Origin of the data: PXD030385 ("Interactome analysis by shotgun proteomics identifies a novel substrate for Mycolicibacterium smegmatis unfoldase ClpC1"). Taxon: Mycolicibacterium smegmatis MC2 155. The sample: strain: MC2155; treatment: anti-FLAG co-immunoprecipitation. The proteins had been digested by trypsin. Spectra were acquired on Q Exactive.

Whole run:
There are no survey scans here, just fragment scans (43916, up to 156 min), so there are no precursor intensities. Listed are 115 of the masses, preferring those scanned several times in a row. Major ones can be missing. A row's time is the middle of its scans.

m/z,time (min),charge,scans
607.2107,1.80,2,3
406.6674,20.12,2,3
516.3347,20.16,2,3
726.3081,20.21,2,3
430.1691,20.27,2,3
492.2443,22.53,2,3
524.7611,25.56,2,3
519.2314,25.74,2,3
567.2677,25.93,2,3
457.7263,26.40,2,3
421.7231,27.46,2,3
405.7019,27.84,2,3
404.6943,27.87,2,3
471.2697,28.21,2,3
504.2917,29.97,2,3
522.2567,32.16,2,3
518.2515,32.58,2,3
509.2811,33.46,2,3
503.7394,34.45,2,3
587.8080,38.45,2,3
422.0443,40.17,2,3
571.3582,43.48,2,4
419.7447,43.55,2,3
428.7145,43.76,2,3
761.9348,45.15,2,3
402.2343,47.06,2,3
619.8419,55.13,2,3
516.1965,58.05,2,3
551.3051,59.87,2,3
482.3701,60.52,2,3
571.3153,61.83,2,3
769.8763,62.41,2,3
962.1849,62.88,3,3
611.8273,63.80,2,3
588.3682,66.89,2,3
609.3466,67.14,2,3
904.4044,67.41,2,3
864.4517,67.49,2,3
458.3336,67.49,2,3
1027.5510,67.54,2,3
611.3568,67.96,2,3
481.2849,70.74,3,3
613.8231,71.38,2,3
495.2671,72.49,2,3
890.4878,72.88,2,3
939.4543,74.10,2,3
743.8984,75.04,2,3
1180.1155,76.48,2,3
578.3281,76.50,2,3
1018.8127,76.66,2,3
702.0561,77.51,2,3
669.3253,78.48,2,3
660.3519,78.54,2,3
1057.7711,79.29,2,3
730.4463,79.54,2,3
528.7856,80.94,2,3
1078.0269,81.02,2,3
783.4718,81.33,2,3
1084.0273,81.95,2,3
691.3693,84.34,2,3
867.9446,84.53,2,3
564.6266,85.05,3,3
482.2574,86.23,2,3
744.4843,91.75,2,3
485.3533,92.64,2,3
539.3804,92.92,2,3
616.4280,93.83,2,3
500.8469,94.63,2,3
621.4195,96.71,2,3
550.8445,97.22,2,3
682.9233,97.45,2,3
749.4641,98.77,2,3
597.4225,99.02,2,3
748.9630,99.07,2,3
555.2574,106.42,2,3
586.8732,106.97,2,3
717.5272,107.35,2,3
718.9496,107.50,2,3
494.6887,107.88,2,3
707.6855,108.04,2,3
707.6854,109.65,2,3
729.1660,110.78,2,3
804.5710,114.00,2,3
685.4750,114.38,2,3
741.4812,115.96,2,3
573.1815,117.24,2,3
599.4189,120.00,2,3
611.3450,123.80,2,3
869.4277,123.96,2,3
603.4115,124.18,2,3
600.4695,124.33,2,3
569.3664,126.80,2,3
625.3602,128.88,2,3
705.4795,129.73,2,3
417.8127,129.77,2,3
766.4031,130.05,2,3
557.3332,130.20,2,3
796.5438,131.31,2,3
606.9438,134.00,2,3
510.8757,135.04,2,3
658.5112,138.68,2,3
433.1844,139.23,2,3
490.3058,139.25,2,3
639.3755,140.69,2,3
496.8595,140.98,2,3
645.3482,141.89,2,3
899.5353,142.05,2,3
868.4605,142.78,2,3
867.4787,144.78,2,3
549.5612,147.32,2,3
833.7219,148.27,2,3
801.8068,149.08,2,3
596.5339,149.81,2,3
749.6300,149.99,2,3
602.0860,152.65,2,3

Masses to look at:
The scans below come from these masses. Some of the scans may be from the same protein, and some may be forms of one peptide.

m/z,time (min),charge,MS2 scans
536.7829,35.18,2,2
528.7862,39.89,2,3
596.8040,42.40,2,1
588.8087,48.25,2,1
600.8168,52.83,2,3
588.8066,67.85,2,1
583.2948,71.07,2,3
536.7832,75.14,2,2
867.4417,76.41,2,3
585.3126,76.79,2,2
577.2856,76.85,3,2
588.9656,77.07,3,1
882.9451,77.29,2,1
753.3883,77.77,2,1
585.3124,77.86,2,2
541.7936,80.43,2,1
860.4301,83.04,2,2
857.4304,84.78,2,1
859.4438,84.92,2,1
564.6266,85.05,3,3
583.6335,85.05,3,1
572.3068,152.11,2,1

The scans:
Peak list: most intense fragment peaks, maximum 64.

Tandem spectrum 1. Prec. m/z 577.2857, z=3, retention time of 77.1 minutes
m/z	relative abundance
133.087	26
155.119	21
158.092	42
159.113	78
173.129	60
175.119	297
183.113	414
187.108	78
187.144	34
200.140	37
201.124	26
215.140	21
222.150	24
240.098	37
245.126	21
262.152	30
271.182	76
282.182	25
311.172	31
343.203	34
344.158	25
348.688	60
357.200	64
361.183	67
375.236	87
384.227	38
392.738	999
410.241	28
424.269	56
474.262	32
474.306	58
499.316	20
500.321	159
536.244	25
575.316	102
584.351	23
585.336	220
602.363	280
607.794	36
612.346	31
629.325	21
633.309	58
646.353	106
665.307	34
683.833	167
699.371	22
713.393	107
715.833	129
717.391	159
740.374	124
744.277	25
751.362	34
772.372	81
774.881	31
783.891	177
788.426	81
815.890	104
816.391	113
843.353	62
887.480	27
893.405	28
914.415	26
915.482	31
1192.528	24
Candidates:
* VSITDSAM[Oxidation]VAAATLADR + a sodium ion in place of a proton (+21.982 Da) (site open) (prob. 0.90)
Peak identities: 158.09 = y1-NH3, 159.11 = a2, 175.12 = y1, 187.11 = b2, 282.18 = b3-H2O, 344.16 = y3-NH3, 361.18 = y3, 474.26 = y4, 575.32 = y5, 629.33 = y6-NH3, 633.31 = y13-CH4SO^2, 646.35 = y6, 665.31 = y13^2, 683.83 = y14-CH4SO^2, 715.83 = y14^2, 717.39 = y7, 740.37 = y15-CH4SO^2, 772.37 = y15^2, 783.89 = y16-CH4SO^2, 788.43 = y8, 815.89 = y16^2, 816.39 = y16^2+i, 843.35 = b8

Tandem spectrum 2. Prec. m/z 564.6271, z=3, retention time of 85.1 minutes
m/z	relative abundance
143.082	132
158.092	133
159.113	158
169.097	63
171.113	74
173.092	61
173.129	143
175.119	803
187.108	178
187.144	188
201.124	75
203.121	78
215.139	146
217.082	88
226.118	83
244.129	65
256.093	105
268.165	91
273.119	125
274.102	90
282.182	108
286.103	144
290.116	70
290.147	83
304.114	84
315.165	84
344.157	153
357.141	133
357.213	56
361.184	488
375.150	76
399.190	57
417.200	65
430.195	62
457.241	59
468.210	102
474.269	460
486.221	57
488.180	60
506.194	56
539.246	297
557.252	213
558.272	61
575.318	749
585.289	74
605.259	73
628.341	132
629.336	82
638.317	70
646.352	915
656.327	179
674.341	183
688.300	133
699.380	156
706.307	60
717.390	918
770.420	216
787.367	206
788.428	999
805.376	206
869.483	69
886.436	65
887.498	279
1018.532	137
Compared with scan 1, the neutral mass is about 37.98 Da lighter. Recurring here: scan 1's b2, y1, y3, y4, y5, y6, y7 and y8. Shifted by that mass: scan 1's b8 to 805.38.
Candidates:
* VSITDSAMVAAATLADR (prob. 0.99)
Peak identities: 143.08 = int. AA, 158.09 = y1-NH3, 159.11 = a2, 169.10 = b2-H2O, 171.11 = int. VA, 173.09 = int. AT, 173.13 = int. SI-CO, 175.12 = y1, 187.11 = b2, 187.14 = int. IT-CO, 201.12 = int. SI, 215.14 = int. IT, 217.08 = int. TD, 226.12 = int. AAT-H2O, 244.13 = int. AAT, 256.09 = int. DSA-H2O, 273.12 = y2-NH3, 274.10 = int. DSA, 282.18 = b3-H2O, 286.10 = int. TDS-H2O, 290.12 = int. SAM, 290.15 = y2, 304.11 = int. TDS, 315.17 = y6-NH3^2, 344.16 = y3-NH3, 357.21 = int. AATL, 361.18 = y3, 375.15 = int. TDSA, 417.20 = int. SITD, 457.24 = y4-NH3, 474.27 = y4, 575.32 = y5, 585.29 = b6-H2O, 628.34 = y6-H2O, 646.35 = y6, 656.33 = b7-H2O, 674.34 = b7, 699.38 = y7-H2O, 717.39 = y7, 770.42 = y8-H2O, 787.37 = b8-H2O, 788.43 = y8, 805.38 = b8, 869.48 = y9-H2O, 886.44 = b9-H2O, 887.50 = y9, 1018.53 = y10

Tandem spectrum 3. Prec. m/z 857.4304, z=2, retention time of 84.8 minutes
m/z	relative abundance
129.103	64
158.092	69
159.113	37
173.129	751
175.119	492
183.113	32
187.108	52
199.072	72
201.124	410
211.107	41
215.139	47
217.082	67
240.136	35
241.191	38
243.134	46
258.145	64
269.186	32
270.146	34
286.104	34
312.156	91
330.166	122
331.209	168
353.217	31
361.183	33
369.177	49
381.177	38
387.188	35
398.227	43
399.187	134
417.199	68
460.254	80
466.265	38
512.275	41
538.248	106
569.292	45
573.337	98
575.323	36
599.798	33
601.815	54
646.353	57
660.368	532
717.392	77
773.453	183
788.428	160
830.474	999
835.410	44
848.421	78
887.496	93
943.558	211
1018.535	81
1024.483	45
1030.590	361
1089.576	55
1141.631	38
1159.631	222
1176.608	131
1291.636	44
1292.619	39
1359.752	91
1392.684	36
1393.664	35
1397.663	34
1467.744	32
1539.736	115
Candidates: no confident match

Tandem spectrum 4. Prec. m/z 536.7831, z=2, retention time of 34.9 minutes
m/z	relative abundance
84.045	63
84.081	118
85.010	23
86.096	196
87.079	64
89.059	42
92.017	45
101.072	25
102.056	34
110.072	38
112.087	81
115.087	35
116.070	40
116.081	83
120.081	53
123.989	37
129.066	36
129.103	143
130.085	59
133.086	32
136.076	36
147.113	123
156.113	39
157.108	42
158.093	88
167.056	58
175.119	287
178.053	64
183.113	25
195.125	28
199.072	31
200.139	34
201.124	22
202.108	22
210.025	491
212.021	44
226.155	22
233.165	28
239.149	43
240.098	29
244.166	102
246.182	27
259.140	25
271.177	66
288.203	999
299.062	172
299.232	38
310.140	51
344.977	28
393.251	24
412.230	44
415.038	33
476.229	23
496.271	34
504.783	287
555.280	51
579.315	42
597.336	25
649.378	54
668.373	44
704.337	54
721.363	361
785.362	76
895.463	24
Candidates:
* RM[Oxidation]TAPPDLR (prob. 0.99)
Peak identities: 86.10 = imm L/I, 112.09 = imm R-NH3, 157.11 = y1-H2O, 158.09 = y1-NH3, 175.12 = y1, 271.18 = y2-NH3, 288.20 = y2, 310.14 = int. PPD, 412.23 = b4-CH4SO, 476.23 = b4, 504.78 = p-CH4SO^2, 597.34 = y5, 668.37 = y6, 721.36 = b7-CH4SO, 785.36 = b7

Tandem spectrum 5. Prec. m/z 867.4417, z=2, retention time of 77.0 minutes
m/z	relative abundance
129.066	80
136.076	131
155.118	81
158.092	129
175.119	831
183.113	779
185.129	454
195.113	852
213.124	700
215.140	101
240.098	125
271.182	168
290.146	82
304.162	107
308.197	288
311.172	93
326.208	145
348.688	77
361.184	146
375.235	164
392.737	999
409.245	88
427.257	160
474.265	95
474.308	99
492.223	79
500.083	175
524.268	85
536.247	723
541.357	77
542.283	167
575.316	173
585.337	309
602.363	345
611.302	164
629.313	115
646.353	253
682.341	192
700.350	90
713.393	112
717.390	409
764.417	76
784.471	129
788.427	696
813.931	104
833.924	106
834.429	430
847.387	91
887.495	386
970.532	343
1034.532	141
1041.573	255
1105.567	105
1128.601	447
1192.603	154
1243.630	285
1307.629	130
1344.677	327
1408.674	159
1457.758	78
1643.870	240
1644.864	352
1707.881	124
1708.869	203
Against scan 1, the neutral mass is about 4.03 Da heavier. Recurring here: scan 1's y1, y3, y4, y5, y6, y7 and y8. Moved by the same mass: scan 1's b8 to 847.39.
Candidates:
* [Delta:H(2)C(2)]-VSITDSAM[Oxidation]VAAATLADR (prob. 0.85)
* something unlisted (prob. 0.15)
Peak identities: 158.09 = y1-NH3, 175.12 = y1, 185.13 = a2, 195.11 = b2-H2O, 213.12 = b2, 215.14 = int. IT, 290.15 = y2, 308.20 = b3-H2O, 326.21 = b3, 361.18 = y3, 409.25 = b4-H2O, 427.26 = b4, 474.27 = y4, 524.27 = b5-H2O, 542.28 = b5, 575.32 = y5, 611.30 = b6-H2O, 629.31 = b6, 646.35 = y6, 682.34 = b7-H2O, 700.35 = b7, 717.39 = y7, 788.43 = y8, 847.39 = b8, 887.50 = y9, 970.53 = y10-CH4SO, 1034.53 = y10, 1041.57 = y11-CH4SO, 1105.57 = y11, 1128.60 = y12-CH4SO, 1192.60 = y12, 1243.63 = y13-CH4SO, 1307.63 = y13, 1344.68 = y14-CH4SO, 1408.67 = y14, 1457.76 = y15-CH4SO

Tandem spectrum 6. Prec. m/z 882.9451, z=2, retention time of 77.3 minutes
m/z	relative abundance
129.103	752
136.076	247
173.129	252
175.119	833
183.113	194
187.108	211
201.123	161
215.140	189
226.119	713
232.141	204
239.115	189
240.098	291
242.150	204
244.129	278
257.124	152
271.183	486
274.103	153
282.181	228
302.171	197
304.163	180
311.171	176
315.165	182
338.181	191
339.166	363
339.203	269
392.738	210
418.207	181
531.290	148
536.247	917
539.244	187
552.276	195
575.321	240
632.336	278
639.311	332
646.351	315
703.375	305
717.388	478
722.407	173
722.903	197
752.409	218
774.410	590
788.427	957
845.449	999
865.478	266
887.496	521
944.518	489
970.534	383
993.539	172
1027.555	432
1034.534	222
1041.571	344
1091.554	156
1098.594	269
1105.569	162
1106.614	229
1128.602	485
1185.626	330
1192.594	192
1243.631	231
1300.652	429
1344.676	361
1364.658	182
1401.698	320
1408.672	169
Relative to scan 5, this peptide measures about 31.01 Da heavier. Recurring here: scan 5's y6, y7, y8, y9, y10, y11, y12 and y14. Shifted by that mass: scan 5's b2 to 244.13.
Candidates:
* [Carbamidomethyl]-VSITDSAM[Oxidation]VAAATLADR (prob. 0.70)
* something unlisted (prob. 0.30)
Peak identities: 129.10 = a1, 175.12 = y1, 226.12 = b2-H2O, 242.15 = int. VAA, 244.13 = b2, 274.10 = int. DSA, 302.17 = int. SIT, 315.17 = int. AAAT, 339.20 = b3-H2O, 575.32 = y5, 646.35 = y6, 717.39 = y7, 788.43 = y8, 887.50 = y9, 970.53 = y10-CH4SO, 1034.53 = y10, 1041.57 = y11-CH4SO, 1105.57 = y11, 1128.60 = y12-CH4SO, 1192.59 = y12, 1243.63 = y13-CH4SO, 1344.68 = y14-CH4SO, 1408.67 = y14

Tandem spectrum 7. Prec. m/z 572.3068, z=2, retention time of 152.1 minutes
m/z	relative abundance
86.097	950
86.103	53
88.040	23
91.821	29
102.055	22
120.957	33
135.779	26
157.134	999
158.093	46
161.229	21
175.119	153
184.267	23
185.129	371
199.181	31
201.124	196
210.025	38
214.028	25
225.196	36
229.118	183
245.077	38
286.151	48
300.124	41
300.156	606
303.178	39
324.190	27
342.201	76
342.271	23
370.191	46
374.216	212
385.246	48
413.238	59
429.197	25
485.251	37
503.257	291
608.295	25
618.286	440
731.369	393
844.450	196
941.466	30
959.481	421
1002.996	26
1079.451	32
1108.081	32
Candidates:
* AIDLIDEAGAR (prob. 0.99)
Peak identities: 86.10 = imm L/I, 88.04 = imm D, 102.06 = imm E, 157.13 = a2, 158.09 = y1-NH3, 175.12 = y1, 185.13 = b2, 201.12 = int. ID-CO, 229.12 = int. ID, 245.08 = int. DE, 286.15 = y3-NH3, 300.16 = b3, 303.18 = y3, 342.20 = int. IDL, 374.22 = y4, 385.25 = a4, 413.24 = b4, 429.20 = int. IDEA, 485.25 = y5-H2O, 503.26 = y5, 618.29 = y6, 731.37 = y7, 844.45 = y8, 941.47 = y9-H2O, 959.48 = y9

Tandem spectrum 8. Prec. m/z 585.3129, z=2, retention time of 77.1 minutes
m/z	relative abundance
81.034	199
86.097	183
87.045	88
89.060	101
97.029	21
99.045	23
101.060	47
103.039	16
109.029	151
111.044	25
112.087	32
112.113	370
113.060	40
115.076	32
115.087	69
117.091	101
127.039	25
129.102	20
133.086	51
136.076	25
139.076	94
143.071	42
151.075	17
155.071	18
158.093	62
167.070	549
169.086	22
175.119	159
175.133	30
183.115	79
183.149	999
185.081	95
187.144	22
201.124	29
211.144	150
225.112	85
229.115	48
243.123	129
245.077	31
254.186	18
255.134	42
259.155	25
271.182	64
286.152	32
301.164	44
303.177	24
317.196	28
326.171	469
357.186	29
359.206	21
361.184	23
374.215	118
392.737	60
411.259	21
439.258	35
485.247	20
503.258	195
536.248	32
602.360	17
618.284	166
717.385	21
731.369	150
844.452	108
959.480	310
Relative to scan 7, the neutral mass is about 26.01 Da heavier. Shared peaks include that scan's y1, y3, y4, y5, y6, y7, y8 and y9. Shifted by that mass: scan 7's b2 to 211.14, b3 to 326.17, b4 to 439.26.
Candidates:
* [Delta:H(2)C(2)]-AIDLIDEAGAR (prob. 0.90)
Peak identities: 86.10 = imm L/I, 112.09 = imm R-NH3, 158.09 = y1-NH3, 175.12 = y1, 183.15 = a2, 211.14 = b2, 245.08 = int. DE, 286.15 = y3-NH3, 303.18 = y3, 326.17 = b3, 357.19 = y4-NH3, 374.22 = y4, 411.26 = a4, 439.26 = b4, 485.25 = y5-H2O, 503.26 = y5, 618.28 = y6, 731.37 = y7, 844.45 = y8, 959.48 = y9

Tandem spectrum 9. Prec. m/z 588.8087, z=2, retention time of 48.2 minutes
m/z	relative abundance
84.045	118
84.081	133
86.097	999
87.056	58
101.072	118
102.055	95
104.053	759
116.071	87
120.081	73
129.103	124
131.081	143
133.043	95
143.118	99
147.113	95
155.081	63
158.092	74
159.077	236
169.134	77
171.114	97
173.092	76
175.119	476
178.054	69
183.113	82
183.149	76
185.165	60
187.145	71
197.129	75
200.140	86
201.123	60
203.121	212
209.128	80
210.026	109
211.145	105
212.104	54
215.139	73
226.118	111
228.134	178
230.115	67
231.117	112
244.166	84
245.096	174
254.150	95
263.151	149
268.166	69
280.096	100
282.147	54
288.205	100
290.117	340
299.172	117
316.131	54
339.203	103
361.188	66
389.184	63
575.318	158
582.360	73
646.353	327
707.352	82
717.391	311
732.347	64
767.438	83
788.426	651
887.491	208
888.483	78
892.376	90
Against scan 2, the neutral mass is about 515.26 Da lighter. Recurring here: scan 2's y1, y3, y5, y6, y7, y8 and y9. Moved by the same mass: that scan's b8 to 290.12 (b3 here).
Candidates:
* SAMVAAATLADR (prob. 0.99)
Peak identities: 86.10 = imm L/I, 104.05 = imm M, 131.08 = a2, 143.12 = int. VA-CO, 155.08 = int. AT-H2O, 158.09 = y1-NH3, 159.08 = b2, 171.11 = int. VA, 173.09 = int. AT, 175.12 = y1, 187.15 = int. TL-CO, 197.13 = int. TL-H2O, 203.12 = int. MV-CO, 215.14 = int. TL, 231.12 = int. MV, 290.12 = b3, 361.19 = y3, 389.18 = b4, 575.32 = y5, 646.35 = y6, 717.39 = y7, 788.43 = y8, 887.49 = y9

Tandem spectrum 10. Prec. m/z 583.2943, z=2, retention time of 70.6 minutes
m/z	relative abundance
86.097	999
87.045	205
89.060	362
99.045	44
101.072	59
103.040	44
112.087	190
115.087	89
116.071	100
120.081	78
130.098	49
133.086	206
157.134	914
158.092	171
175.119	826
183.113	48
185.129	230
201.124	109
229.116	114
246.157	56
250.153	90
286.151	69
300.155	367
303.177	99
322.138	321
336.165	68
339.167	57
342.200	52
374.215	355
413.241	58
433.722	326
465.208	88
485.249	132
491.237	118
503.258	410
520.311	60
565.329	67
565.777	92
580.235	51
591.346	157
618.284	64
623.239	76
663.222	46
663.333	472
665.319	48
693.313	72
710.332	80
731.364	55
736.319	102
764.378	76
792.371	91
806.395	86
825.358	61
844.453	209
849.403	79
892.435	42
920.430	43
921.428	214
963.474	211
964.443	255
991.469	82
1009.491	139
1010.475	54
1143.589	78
Against scan 7, this peptide measures about 21.98 Da heavier. Shared peaks include scan 7's b2, y1, y3, y4, y5, y6, y7 and y8. Shifted by that mass: that scan's b3 to 322.14.
Candidates:
* AIDLIDEAGAR with a sodium ion in place of a proton (+21.982 Da); the site is not settled (prob. 0.90)
Peak identities: 86.10 = imm L/I, 112.09 = imm R-NH3, 157.13 = a2, 158.09 = y1-NH3, 175.12 = y1, 185.13 = b2, 201.12 = int. ID-CO, 229.12 = int. ID, 246.16 = y2, 286.15 = y3-NH3, 303.18 = y3, 322.14 = b3, 342.20 = int. LID, 374.22 = y4, 485.25 = y5-H2O, 491.24 = y9^2, 503.26 = y5, 618.28 = y6, 663.33 = b6, 731.36 = y7, 764.38 = a7, 792.37 = b7, 844.45 = y8, 892.44 = a9, 920.43 = b9, 963.47 = a10, 964.44 = y9-NH3, 991.47 = b10

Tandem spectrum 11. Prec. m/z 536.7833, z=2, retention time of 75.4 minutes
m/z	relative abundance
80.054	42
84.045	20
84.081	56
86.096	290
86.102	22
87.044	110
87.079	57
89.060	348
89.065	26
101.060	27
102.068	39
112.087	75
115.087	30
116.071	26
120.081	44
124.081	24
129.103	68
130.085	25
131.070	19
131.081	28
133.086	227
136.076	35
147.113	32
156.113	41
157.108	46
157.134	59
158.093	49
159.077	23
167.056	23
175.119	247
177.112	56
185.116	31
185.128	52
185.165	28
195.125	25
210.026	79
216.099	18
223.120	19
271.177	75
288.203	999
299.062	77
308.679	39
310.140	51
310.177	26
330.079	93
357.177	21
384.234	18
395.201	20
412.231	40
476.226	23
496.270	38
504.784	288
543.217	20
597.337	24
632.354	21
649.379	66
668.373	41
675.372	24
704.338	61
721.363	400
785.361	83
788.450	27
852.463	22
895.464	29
The same precursor as scan 4, but 40 min later. Shared peaks include that scan's b4, b7, y1, y2, y5 and y6.
Candidates:
* RM[Oxidation]TAPPDLR (prob. 0.99)
Peak identities: 86.10 = imm L/I, 112.09 = imm R-NH3, 157.11 = y1-H2O, 158.09 = y1-NH3, 175.12 = y1, 271.18 = y2-NH3, 288.20 = y2, 310.14 = int. PPD, 412.23 = b4-CH4SO, 476.23 = b4, 504.78 = p-CH4SO^2, 597.34 = y5, 668.37 = y6, 721.36 = b7-CH4SO, 785.36 = b7, 852.46 = y8-CH4SO

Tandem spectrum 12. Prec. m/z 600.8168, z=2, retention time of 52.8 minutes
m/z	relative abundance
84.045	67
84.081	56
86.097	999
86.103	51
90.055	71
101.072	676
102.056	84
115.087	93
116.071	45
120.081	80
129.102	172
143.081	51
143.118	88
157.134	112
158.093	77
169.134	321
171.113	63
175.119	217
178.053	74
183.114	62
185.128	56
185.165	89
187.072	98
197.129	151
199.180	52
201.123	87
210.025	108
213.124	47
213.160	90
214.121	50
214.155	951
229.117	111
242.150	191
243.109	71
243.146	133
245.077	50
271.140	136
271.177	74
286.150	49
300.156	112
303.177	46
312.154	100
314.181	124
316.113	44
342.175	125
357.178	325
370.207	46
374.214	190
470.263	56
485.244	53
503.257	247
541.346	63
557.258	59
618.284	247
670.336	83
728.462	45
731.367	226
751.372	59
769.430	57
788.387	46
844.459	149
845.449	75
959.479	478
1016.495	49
Compared with scan 7, the neutral mass is about 57.02 Da heavier. The peaks in common include that scan's y1, y3, y4, y5, y6, y7, y8 and y9. Moved by the same mass: that scan's b2 to 242.15, b3 to 357.18, b4 to 470.26.
Candidates:
* [Carbamidomethyl]-AIDLIDEAGAR (prob. 0.70)
* something unlisted (prob. 0.30)
Peak identities: 84.05 = imm E-H2O, 86.10 = imm L/I, 101.07 = a1, 102.06 = imm E, 158.09 = y1-NH3, 175.12 = y1, 201.12 = int. ID-CO, 214.16 = a2, 229.12 = int. ID, 242.15 = b2, 245.08 = int. DE, 286.15 = y3-NH3, 303.18 = y3, 316.11 = int. DEA, 357.18 = b3, 374.21 = y4, 470.26 = b4, 485.24 = y5-H2O, 503.26 = y5, 618.28 = y6, 731.37 = y7, 844.46 = y8, 959.48 = y9

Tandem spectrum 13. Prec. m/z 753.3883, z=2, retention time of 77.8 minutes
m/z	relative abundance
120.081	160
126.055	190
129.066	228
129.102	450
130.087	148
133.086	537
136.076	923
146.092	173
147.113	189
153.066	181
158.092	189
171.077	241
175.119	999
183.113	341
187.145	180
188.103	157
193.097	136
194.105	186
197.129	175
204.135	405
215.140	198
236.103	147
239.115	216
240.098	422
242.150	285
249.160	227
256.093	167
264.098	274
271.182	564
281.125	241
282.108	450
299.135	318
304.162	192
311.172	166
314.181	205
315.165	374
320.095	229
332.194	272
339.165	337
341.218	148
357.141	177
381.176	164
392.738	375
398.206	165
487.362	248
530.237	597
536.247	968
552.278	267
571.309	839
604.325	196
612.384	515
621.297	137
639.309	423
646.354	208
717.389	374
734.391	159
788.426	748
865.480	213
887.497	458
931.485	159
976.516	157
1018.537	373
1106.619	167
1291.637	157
Compared with scan 2, the neutral mass is about 186.10 Da lighter. Recurring here: that scan's y1, y6, y7, y8, y9 and y10.
Candidates:
* ITDSAMVAAATLADR (prob. 0.99)
Peak identities: 158.09 = y1-NH3, 175.12 = y1, 187.15 = a2, 197.13 = b2-H2O, 215.14 = b2, 242.15 = int. VAA, 315.17 = int. AAAT, 646.35 = y6, 717.39 = y7, 788.43 = y8, 887.50 = y9, 1018.54 = y10, 1291.64 = y13

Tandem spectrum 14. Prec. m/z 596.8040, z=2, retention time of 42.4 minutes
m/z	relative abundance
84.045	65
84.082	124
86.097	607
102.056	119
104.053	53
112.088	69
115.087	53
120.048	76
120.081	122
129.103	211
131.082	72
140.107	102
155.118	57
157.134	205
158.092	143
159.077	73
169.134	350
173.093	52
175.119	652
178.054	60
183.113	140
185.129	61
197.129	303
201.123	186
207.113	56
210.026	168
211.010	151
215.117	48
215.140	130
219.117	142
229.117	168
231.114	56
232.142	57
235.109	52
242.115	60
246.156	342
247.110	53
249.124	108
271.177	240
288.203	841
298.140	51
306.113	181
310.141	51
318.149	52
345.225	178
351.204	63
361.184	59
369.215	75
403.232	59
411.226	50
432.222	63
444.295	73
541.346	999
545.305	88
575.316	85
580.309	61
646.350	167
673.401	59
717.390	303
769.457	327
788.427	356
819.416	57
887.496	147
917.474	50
Compared with scan 9, the neutral mass is about 15.99 Da heavier. Recurring here: scan 9's b2, y1, y3, y5, y6, y7, y8 and y9. Moved by the same mass: that scan's b3 to 306.11.
Candidates:
* SAM[Oxidation]VAAATLADR (prob. 0.99)
Peak identities: 86.10 = imm L/I, 104.05 = imm M, 112.09 = imm R-NH3, 131.08 = a2, 158.09 = y1-NH3, 159.08 = b2, 175.12 = y1, 242.12 = b3-CH4SO, 306.11 = b3, 318.15 = int. AM[Oxidation]V, 361.18 = y3, 575.32 = y5, 646.35 = y6, 717.39 = y7, 788.43 = y8, 887.50 = y9

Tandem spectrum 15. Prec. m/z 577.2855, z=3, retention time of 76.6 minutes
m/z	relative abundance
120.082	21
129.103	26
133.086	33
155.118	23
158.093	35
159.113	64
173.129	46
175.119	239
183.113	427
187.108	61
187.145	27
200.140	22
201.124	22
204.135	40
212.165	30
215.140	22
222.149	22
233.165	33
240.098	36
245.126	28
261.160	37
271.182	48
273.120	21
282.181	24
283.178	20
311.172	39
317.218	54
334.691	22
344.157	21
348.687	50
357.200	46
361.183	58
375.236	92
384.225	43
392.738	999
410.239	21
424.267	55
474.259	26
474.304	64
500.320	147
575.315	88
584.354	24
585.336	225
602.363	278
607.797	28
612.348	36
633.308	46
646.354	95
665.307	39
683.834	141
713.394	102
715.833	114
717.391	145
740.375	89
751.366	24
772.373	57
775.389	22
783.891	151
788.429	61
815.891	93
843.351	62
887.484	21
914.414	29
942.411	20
Same precursor as scan 1. The peaks in common include that scan's y5, y6, y7, y8, y13^2, y14^2, y15^2 and y16^2.
Candidates:
* VSITDSAM[Oxidation]VAAATLADR, carrying a sodium ion in place of a proton (+21.982 Da) at an undetermined site (prob. 0.90)
Peak identities: 158.09 = y1-NH3, 159.11 = a2, 175.12 = y1, 187.11 = b2, 273.12 = y2-NH3, 282.18 = b3-H2O, 344.16 = y3-NH3, 361.18 = y3, 575.32 = y5, 633.31 = y13-CH4SO^2, 646.35 = y6, 665.31 = y13^2, 683.83 = y14-CH4SO^2, 715.83 = y14^2, 717.39 = y7, 740.38 = y15-CH4SO^2, 772.37 = y15^2, 783.89 = y16-CH4SO^2, 788.43 = y8, 815.89 = y16^2, 843.35 = b8, 887.48 = y9, 942.41 = b9

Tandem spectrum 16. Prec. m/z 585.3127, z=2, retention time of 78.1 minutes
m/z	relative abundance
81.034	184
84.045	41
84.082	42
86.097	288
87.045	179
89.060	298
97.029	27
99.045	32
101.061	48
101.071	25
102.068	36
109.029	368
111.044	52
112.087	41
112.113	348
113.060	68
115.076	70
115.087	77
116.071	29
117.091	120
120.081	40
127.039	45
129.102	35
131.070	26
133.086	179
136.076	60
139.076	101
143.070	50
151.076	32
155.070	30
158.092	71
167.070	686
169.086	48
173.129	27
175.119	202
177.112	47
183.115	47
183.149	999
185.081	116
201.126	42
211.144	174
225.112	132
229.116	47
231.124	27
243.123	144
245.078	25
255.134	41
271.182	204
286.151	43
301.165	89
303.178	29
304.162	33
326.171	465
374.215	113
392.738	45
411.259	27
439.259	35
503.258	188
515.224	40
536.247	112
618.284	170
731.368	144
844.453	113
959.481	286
Same precursor as scan 8. Recurring here: that scan's y1, y3, y4, y5, y6, y7, y8 and y9.
Candidates:
* [Delta:H(2)C(2)]-AIDLIDEAGAR (prob. 0.85)
* something unlisted (prob. 0.15)
Peak identities: 84.05 = imm E-H2O, 86.10 = imm L/I, 112.09 = imm R-NH3, 158.09 = y1-NH3, 175.12 = y1, 183.15 = a2, 211.14 = b2, 245.08 = int. DE, 286.15 = y3-NH3, 303.18 = y3, 326.17 = b3, 374.22 = y4, 411.26 = a4, 439.26 = b4, 503.26 = y5, 618.28 = y6, 731.37 = y7, 844.45 = y8, 959.48 = y9

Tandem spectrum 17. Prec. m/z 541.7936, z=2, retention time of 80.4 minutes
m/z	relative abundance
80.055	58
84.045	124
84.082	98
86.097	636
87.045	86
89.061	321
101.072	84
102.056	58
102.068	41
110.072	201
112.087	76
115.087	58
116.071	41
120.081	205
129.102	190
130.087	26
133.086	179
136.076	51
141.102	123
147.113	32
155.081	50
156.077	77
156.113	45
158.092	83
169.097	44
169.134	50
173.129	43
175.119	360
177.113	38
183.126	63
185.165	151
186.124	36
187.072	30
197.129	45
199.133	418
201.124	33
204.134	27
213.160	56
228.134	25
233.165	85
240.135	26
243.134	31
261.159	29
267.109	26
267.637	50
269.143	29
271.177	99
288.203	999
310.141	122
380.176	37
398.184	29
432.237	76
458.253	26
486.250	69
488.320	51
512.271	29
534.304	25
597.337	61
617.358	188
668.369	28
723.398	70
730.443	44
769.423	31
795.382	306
Relative to scan 11, this peptide measures about 10.02 Da heavier. Recurring here: scan 11's y1, y2, y5 and y6. Shifted by that mass: scan 11's b4 to 486.25, b7 to 795.38.
Candidates:
* [Delta:H(2)C(2)]-RMTAPPDLR (prob. 0.75)
* something unlisted (prob. 0.25)
Peak identities: 86.10 = imm L/I, 112.09 = imm R-NH3, 158.09 = y1-NH3, 175.12 = y1, 183.13 = b1, 271.18 = y2-NH3, 288.20 = y2, 310.14 = int. PPD, 398.18 = b3-NH3, 458.25 = a4, 486.25 = b4, 597.34 = y5, 668.37 = y6, 769.42 = y7, 795.38 = b7

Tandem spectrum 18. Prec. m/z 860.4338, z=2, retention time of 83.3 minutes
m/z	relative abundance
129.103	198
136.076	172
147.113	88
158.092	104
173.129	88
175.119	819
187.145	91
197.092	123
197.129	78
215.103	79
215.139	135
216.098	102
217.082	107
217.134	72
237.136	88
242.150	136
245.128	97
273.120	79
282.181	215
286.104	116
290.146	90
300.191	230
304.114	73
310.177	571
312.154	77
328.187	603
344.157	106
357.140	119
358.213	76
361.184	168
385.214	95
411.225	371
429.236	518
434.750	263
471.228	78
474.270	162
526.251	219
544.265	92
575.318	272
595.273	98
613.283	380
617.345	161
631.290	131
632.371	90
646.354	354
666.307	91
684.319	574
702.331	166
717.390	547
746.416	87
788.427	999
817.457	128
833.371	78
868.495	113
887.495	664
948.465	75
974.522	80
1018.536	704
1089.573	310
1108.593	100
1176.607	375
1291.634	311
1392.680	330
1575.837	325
Relative to scan 2, the neutral mass is about 27.99 Da heavier. The peaks in common include that scan's y3, y4, y5, y6, y7, y8, y9 and y10. Moved by the same mass: that scan's b2 to 215.10, b7 to 702.33, b8 to 833.37.
Candidates:
* [Formyl]-VSITDSAMVAAATLADR (prob. 0.90)
Peak identities: 158.09 = y1-NH3, 175.12 = y1, 187.15 = int. IT-CO, 197.09 = b2-H2O, 197.13 = int. IT-H2O, 215.10 = b2, 215.14 = int. IT, 217.08 = int. TD, 242.15 = int. VAA, 273.12 = y2-NH3, 286.10 = int. TDS-H2O, 290.15 = y2, 300.19 = a3, 304.11 = int. TDS, 310.18 = b3-H2O, 328.19 = b3, 344.16 = y3-NH3, 361.18 = y3, 411.23 = b4-H2O, 429.24 = b4, 474.27 = y4, 526.25 = b5-H2O, 544.27 = b5, 575.32 = y5, 613.28 = b6-H2O, 631.29 = b6, 646.35 = y6, 684.32 = b7-H2O, 702.33 = b7, 717.39 = y7, 788.43 = y8, 833.37 = b8, 887.50 = y9, 1018.54 = y10, 1089.57 = y11, 1176.61 = y12, 1291.63 = y13, 1392.68 = y14

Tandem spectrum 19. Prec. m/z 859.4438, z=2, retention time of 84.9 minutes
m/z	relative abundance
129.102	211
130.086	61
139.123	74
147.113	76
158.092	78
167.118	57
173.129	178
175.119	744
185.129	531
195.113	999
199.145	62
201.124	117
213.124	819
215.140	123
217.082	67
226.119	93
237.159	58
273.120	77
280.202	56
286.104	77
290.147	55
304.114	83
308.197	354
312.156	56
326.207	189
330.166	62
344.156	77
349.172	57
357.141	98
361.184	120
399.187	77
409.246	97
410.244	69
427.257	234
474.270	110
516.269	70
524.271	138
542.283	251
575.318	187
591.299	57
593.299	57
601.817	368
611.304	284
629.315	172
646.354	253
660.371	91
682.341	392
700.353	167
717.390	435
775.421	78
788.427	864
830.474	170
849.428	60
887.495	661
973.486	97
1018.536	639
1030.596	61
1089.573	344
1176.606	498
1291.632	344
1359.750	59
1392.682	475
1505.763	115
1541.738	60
Relative to scan 5, this peptide measures about 16.00 Da lighter. The peaks in common include that scan's y2, y3, y4, y5, y6, y7, y8 and y9. Shifted by that mass: that scan's y10 to 1018.54, y11 to 1089.57, y12 to 1176.61, y13 to 1291.63, y14 to 1392.68.
Candidates:
* [Delta:H(2)C(2)]-VSITDSAMVAAATLADR (prob. 0.90)
Peak identities: 158.09 = y1-NH3, 173.13 = int. SI-CO, 175.12 = y1, 185.13 = a2, 195.11 = b2-H2O, 201.12 = int. SI, 213.12 = b2, 215.14 = int. IT, 217.08 = int. TD, 273.12 = y2-NH3, 286.10 = int. TDS-H2O, 290.15 = y2, 304.11 = int. TDS, 308.20 = b3-H2O, 312.16 = int. ITD-H2O, 326.21 = b3, 330.17 = int. ITD, 344.16 = y3-NH3, 361.18 = y3, 409.25 = b4-H2O, 427.26 = b4, 474.27 = y4, 524.27 = b5-H2O, 542.28 = b5, 575.32 = y5, 611.30 = b6-H2O, 629.32 = b6, 646.35 = y6, 682.34 = b7-H2O, 700.35 = b7, 717.39 = y7, 788.43 = y8, 887.50 = y9, 1018.54 = y10, 1089.57 = y11, 1176.61 = y12, 1291.63 = y13, 1392.68 = y14, 1505.76 = y15

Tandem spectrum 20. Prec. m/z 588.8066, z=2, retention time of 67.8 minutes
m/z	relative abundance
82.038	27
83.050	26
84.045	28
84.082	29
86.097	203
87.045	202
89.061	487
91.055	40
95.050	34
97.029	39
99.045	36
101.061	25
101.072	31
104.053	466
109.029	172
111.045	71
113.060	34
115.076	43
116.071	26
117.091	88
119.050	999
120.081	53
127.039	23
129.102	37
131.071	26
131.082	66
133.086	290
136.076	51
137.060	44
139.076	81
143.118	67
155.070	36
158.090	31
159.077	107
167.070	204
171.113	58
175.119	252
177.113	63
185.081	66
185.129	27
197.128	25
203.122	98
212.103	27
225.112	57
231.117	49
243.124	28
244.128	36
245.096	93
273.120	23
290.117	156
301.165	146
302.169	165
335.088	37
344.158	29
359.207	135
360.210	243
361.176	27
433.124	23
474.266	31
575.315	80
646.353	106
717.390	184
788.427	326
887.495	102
Same precursor as scan 9, but 20 min later. The peaks in common include that scan's b2, b3, y1, y5, y6, y7, y8 and y9.
Candidates:
* SAMVAAATLADR (prob. 0.99)
Peak identities: 86.10 = imm L/I, 104.05 = imm M, 131.08 = a2, 158.09 = y1-NH3, 159.08 = b2, 175.12 = y1, 244.13 = int. AAT, 273.12 = y2-NH3, 290.12 = b3, 344.16 = y3-NH3, 474.27 = y4, 575.32 = y5, 646.35 = y6, 717.39 = y7, 788.43 = y8, 887.50 = y9

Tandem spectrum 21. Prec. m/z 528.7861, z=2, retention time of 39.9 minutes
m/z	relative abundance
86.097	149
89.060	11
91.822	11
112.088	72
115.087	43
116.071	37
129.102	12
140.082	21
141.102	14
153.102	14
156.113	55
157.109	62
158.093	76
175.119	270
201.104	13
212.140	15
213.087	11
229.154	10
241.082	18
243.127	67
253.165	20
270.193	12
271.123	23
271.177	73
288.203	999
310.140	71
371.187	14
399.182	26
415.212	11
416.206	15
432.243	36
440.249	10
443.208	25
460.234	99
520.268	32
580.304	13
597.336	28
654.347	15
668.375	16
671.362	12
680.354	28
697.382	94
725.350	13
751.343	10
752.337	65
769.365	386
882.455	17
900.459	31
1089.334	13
Relative to scan 4, the neutral mass is about 15.99 Da lighter. The peaks in common include scan 4's y1, y2, y5 and y6. Shifted by that mass: scan 4's b4 to 460.23, b7 to 769.37.
Candidates:
* RMTAPPDLR (prob. 0.99)
Peak identities: 86.10 = imm L/I, 112.09 = imm R-NH3, 157.11 = y1-H2O, 158.09 = y1-NH3, 175.12 = y1, 213.09 = int. PD, 270.19 = y2-H2O, 271.12 = b2-NH3, 271.18 = y2-NH3, 288.20 = y2, 310.14 = int. PPD, 371.19 = b3-H2O, 432.24 = a4, 443.21 = b4-NH3, 460.23 = b4, 520.27 = p-NH3^2, 580.30 = y5-NH3, 597.34 = y5, 654.35 = b6, 668.38 = y6, 752.34 = b7-NH3, 769.37 = b7, 882.46 = b8, 900.46 = y8

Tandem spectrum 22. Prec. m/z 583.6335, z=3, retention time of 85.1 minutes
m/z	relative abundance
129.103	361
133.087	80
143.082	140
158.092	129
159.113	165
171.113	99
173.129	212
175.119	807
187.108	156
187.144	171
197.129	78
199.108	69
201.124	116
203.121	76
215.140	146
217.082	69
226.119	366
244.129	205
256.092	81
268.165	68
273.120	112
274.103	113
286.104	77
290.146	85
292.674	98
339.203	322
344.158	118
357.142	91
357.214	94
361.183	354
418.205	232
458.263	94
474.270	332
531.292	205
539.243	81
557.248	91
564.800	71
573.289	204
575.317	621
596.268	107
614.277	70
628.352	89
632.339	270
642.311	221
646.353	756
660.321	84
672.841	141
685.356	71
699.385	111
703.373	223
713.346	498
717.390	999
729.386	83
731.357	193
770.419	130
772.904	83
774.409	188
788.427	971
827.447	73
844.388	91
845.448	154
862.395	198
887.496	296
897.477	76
Compared with scan 2, the neutral mass is about 57.02 Da heavier. Shared peaks include scan 2's y2, y3, y4, y5, y6, y7, y8 and y9. Moved by the same mass: that scan's b2 to 244.13, b7 to 731.36, b8 to 862.40.
Candidates:
* [Carbamidomethyl]-VSITDSAMVAAATLADR (prob. 0.70)
* something unlisted (prob. 0.30)
Peak identities: 129.10 = a1, 143.08 = int. AA, 158.09 = y1-NH3, 171.11 = int. VA, 173.13 = int. SI-CO, 175.12 = y1, 187.14 = int. IT-CO, 197.13 = int. IT-H2O, 201.12 = int. SI, 215.14 = int. IT, 217.08 = int. TD, 226.12 = b2-H2O, 244.13 = b2, 256.09 = int. DSA-H2O, 273.12 = y2-NH3, 274.10 = int. DSA, 290.15 = y2, 339.20 = b3-H2O, 344.16 = y3-NH3, 357.21 = b3, 361.18 = y3, 458.26 = b4, 474.27 = y4, 573.29 = b5, 575.32 = y5, 642.31 = b6-H2O, 646.35 = y6, 660.32 = b6, 699.39 = y7-H2O, 713.35 = b7-H2O, 717.39 = y7, 731.36 = b7, 770.42 = y8-H2O, 788.43 = y8, 844.39 = b8-H2O, 862.40 = b8, 887.50 = y9

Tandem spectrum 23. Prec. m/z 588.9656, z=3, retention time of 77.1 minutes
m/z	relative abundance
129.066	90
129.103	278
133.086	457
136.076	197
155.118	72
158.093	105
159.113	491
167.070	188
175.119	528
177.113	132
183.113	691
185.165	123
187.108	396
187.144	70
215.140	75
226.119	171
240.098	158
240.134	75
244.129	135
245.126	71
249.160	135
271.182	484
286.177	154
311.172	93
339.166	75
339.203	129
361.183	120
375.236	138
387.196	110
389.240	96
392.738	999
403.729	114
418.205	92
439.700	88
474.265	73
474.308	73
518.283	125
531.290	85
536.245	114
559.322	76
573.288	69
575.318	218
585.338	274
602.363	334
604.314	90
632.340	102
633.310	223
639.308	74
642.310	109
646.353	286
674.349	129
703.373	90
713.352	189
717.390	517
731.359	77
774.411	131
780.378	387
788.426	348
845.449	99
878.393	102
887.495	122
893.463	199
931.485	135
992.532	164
Relative to scan 5, the neutral mass is about 31.01 Da heavier. Recurring here: that scan's y1, y3, y4, y5, y6, y7, y8 and y9. Moved by the same mass: that scan's b2 to 244.13, b5 to 573.29, b7 to 731.36, b8 to 878.39.
Candidates:
* [Carbamidomethyl]-VSITDSAM[Oxidation]VAAATLADR (prob. 0.70)
* something unlisted (prob. 0.30)
Peak identities: 129.10 = a1, 158.09 = y1-NH3, 175.12 = y1, 226.12 = b2-H2O, 244.13 = b2, 286.18 = int. ATL, 339.20 = b3-H2O, 361.18 = y3, 474.27 = y4, 573.29 = b5, 575.32 = y5, 642.31 = b6-H2O, 646.35 = y6, 713.35 = b7-H2O, 717.39 = y7, 731.36 = b7, 788.43 = y8, 878.39 = b8, 887.50 = y9

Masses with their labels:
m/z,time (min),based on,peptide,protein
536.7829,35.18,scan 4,RM[Oxidation]TAPPDLR,clpC1
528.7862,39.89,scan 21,RMTAPPDLR,clpC1
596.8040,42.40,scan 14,SAM[Oxidation]VAAATLADR,clpC1
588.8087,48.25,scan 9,SAMVAAATLADR,clpC1
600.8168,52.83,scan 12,[Carbamidomethyl]-AIDLIDEAGAR (uncertain),"clpC1, if the peptide is right"
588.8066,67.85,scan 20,SAMVAAATLADR,clpC1
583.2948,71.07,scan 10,AIDLIDEAGAR + a sodium ion in place of a proton (+21.982 Da) (site open),clpC1
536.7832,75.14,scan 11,RM[Oxidation]TAPPDLR,clpC1
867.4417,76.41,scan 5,[Delta:H(2)C(2)]-VSITDSAM[Oxidation]VAAATLADR,clpC1
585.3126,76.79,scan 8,[Delta:H(2)C(2)]-AIDLIDEAGAR,clpC1
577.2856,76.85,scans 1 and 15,VSITDSAM[Oxidation]VAAATLADR with a sodium ion in place of a proton (+21.982 Da); the site is not settled,clpC1
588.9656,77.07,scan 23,[Carbamidomethyl]-VSITDSAM[Oxidation]VAAATLADR (uncertain),"clpC1, if the peptide is right"
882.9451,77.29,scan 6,[Carbamidomethyl]-VSITDSAM[Oxidation]VAAATLADR (uncertain),"clpC1, if the peptide is right"
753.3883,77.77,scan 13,ITDSAMVAAATLADR,clpC1
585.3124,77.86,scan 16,[Delta:H(2)C(2)]-AIDLIDEAGAR,clpC1
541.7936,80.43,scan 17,[Delta:H(2)C(2)]-RMTAPPDLR (uncertain),"clpC1, if the peptide is right"
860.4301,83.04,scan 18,[Formyl]-VSITDSAMVAAATLADR,clpC1
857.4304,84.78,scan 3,unlabelled,-
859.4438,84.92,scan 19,[Delta:H(2)C(2)]-VSITDSAMVAAATLADR,clpC1
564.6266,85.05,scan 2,VSITDSAMVAAATLADR,clpC1
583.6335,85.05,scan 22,[Carbamidomethyl]-VSITDSAMVAAATLADR (uncertain),"clpC1, if the peptide is right"
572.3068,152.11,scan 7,AIDLIDEAGAR,clpC1

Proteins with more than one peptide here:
- Scans 1, 2, 4, 5, 7, 8, 9, 10, 11, 13, 14, 15, 16, 18, 19, 20 and 21: 5 peptides of ATP-dependent Clp protease ATP-binding subunit ClpC1 (clpC1, A0R574). These scans cover residues 372-388, 399-409 and 414-422 of its 848 residues. Scans 6, 12, 17, 22 and 23 may belong here too.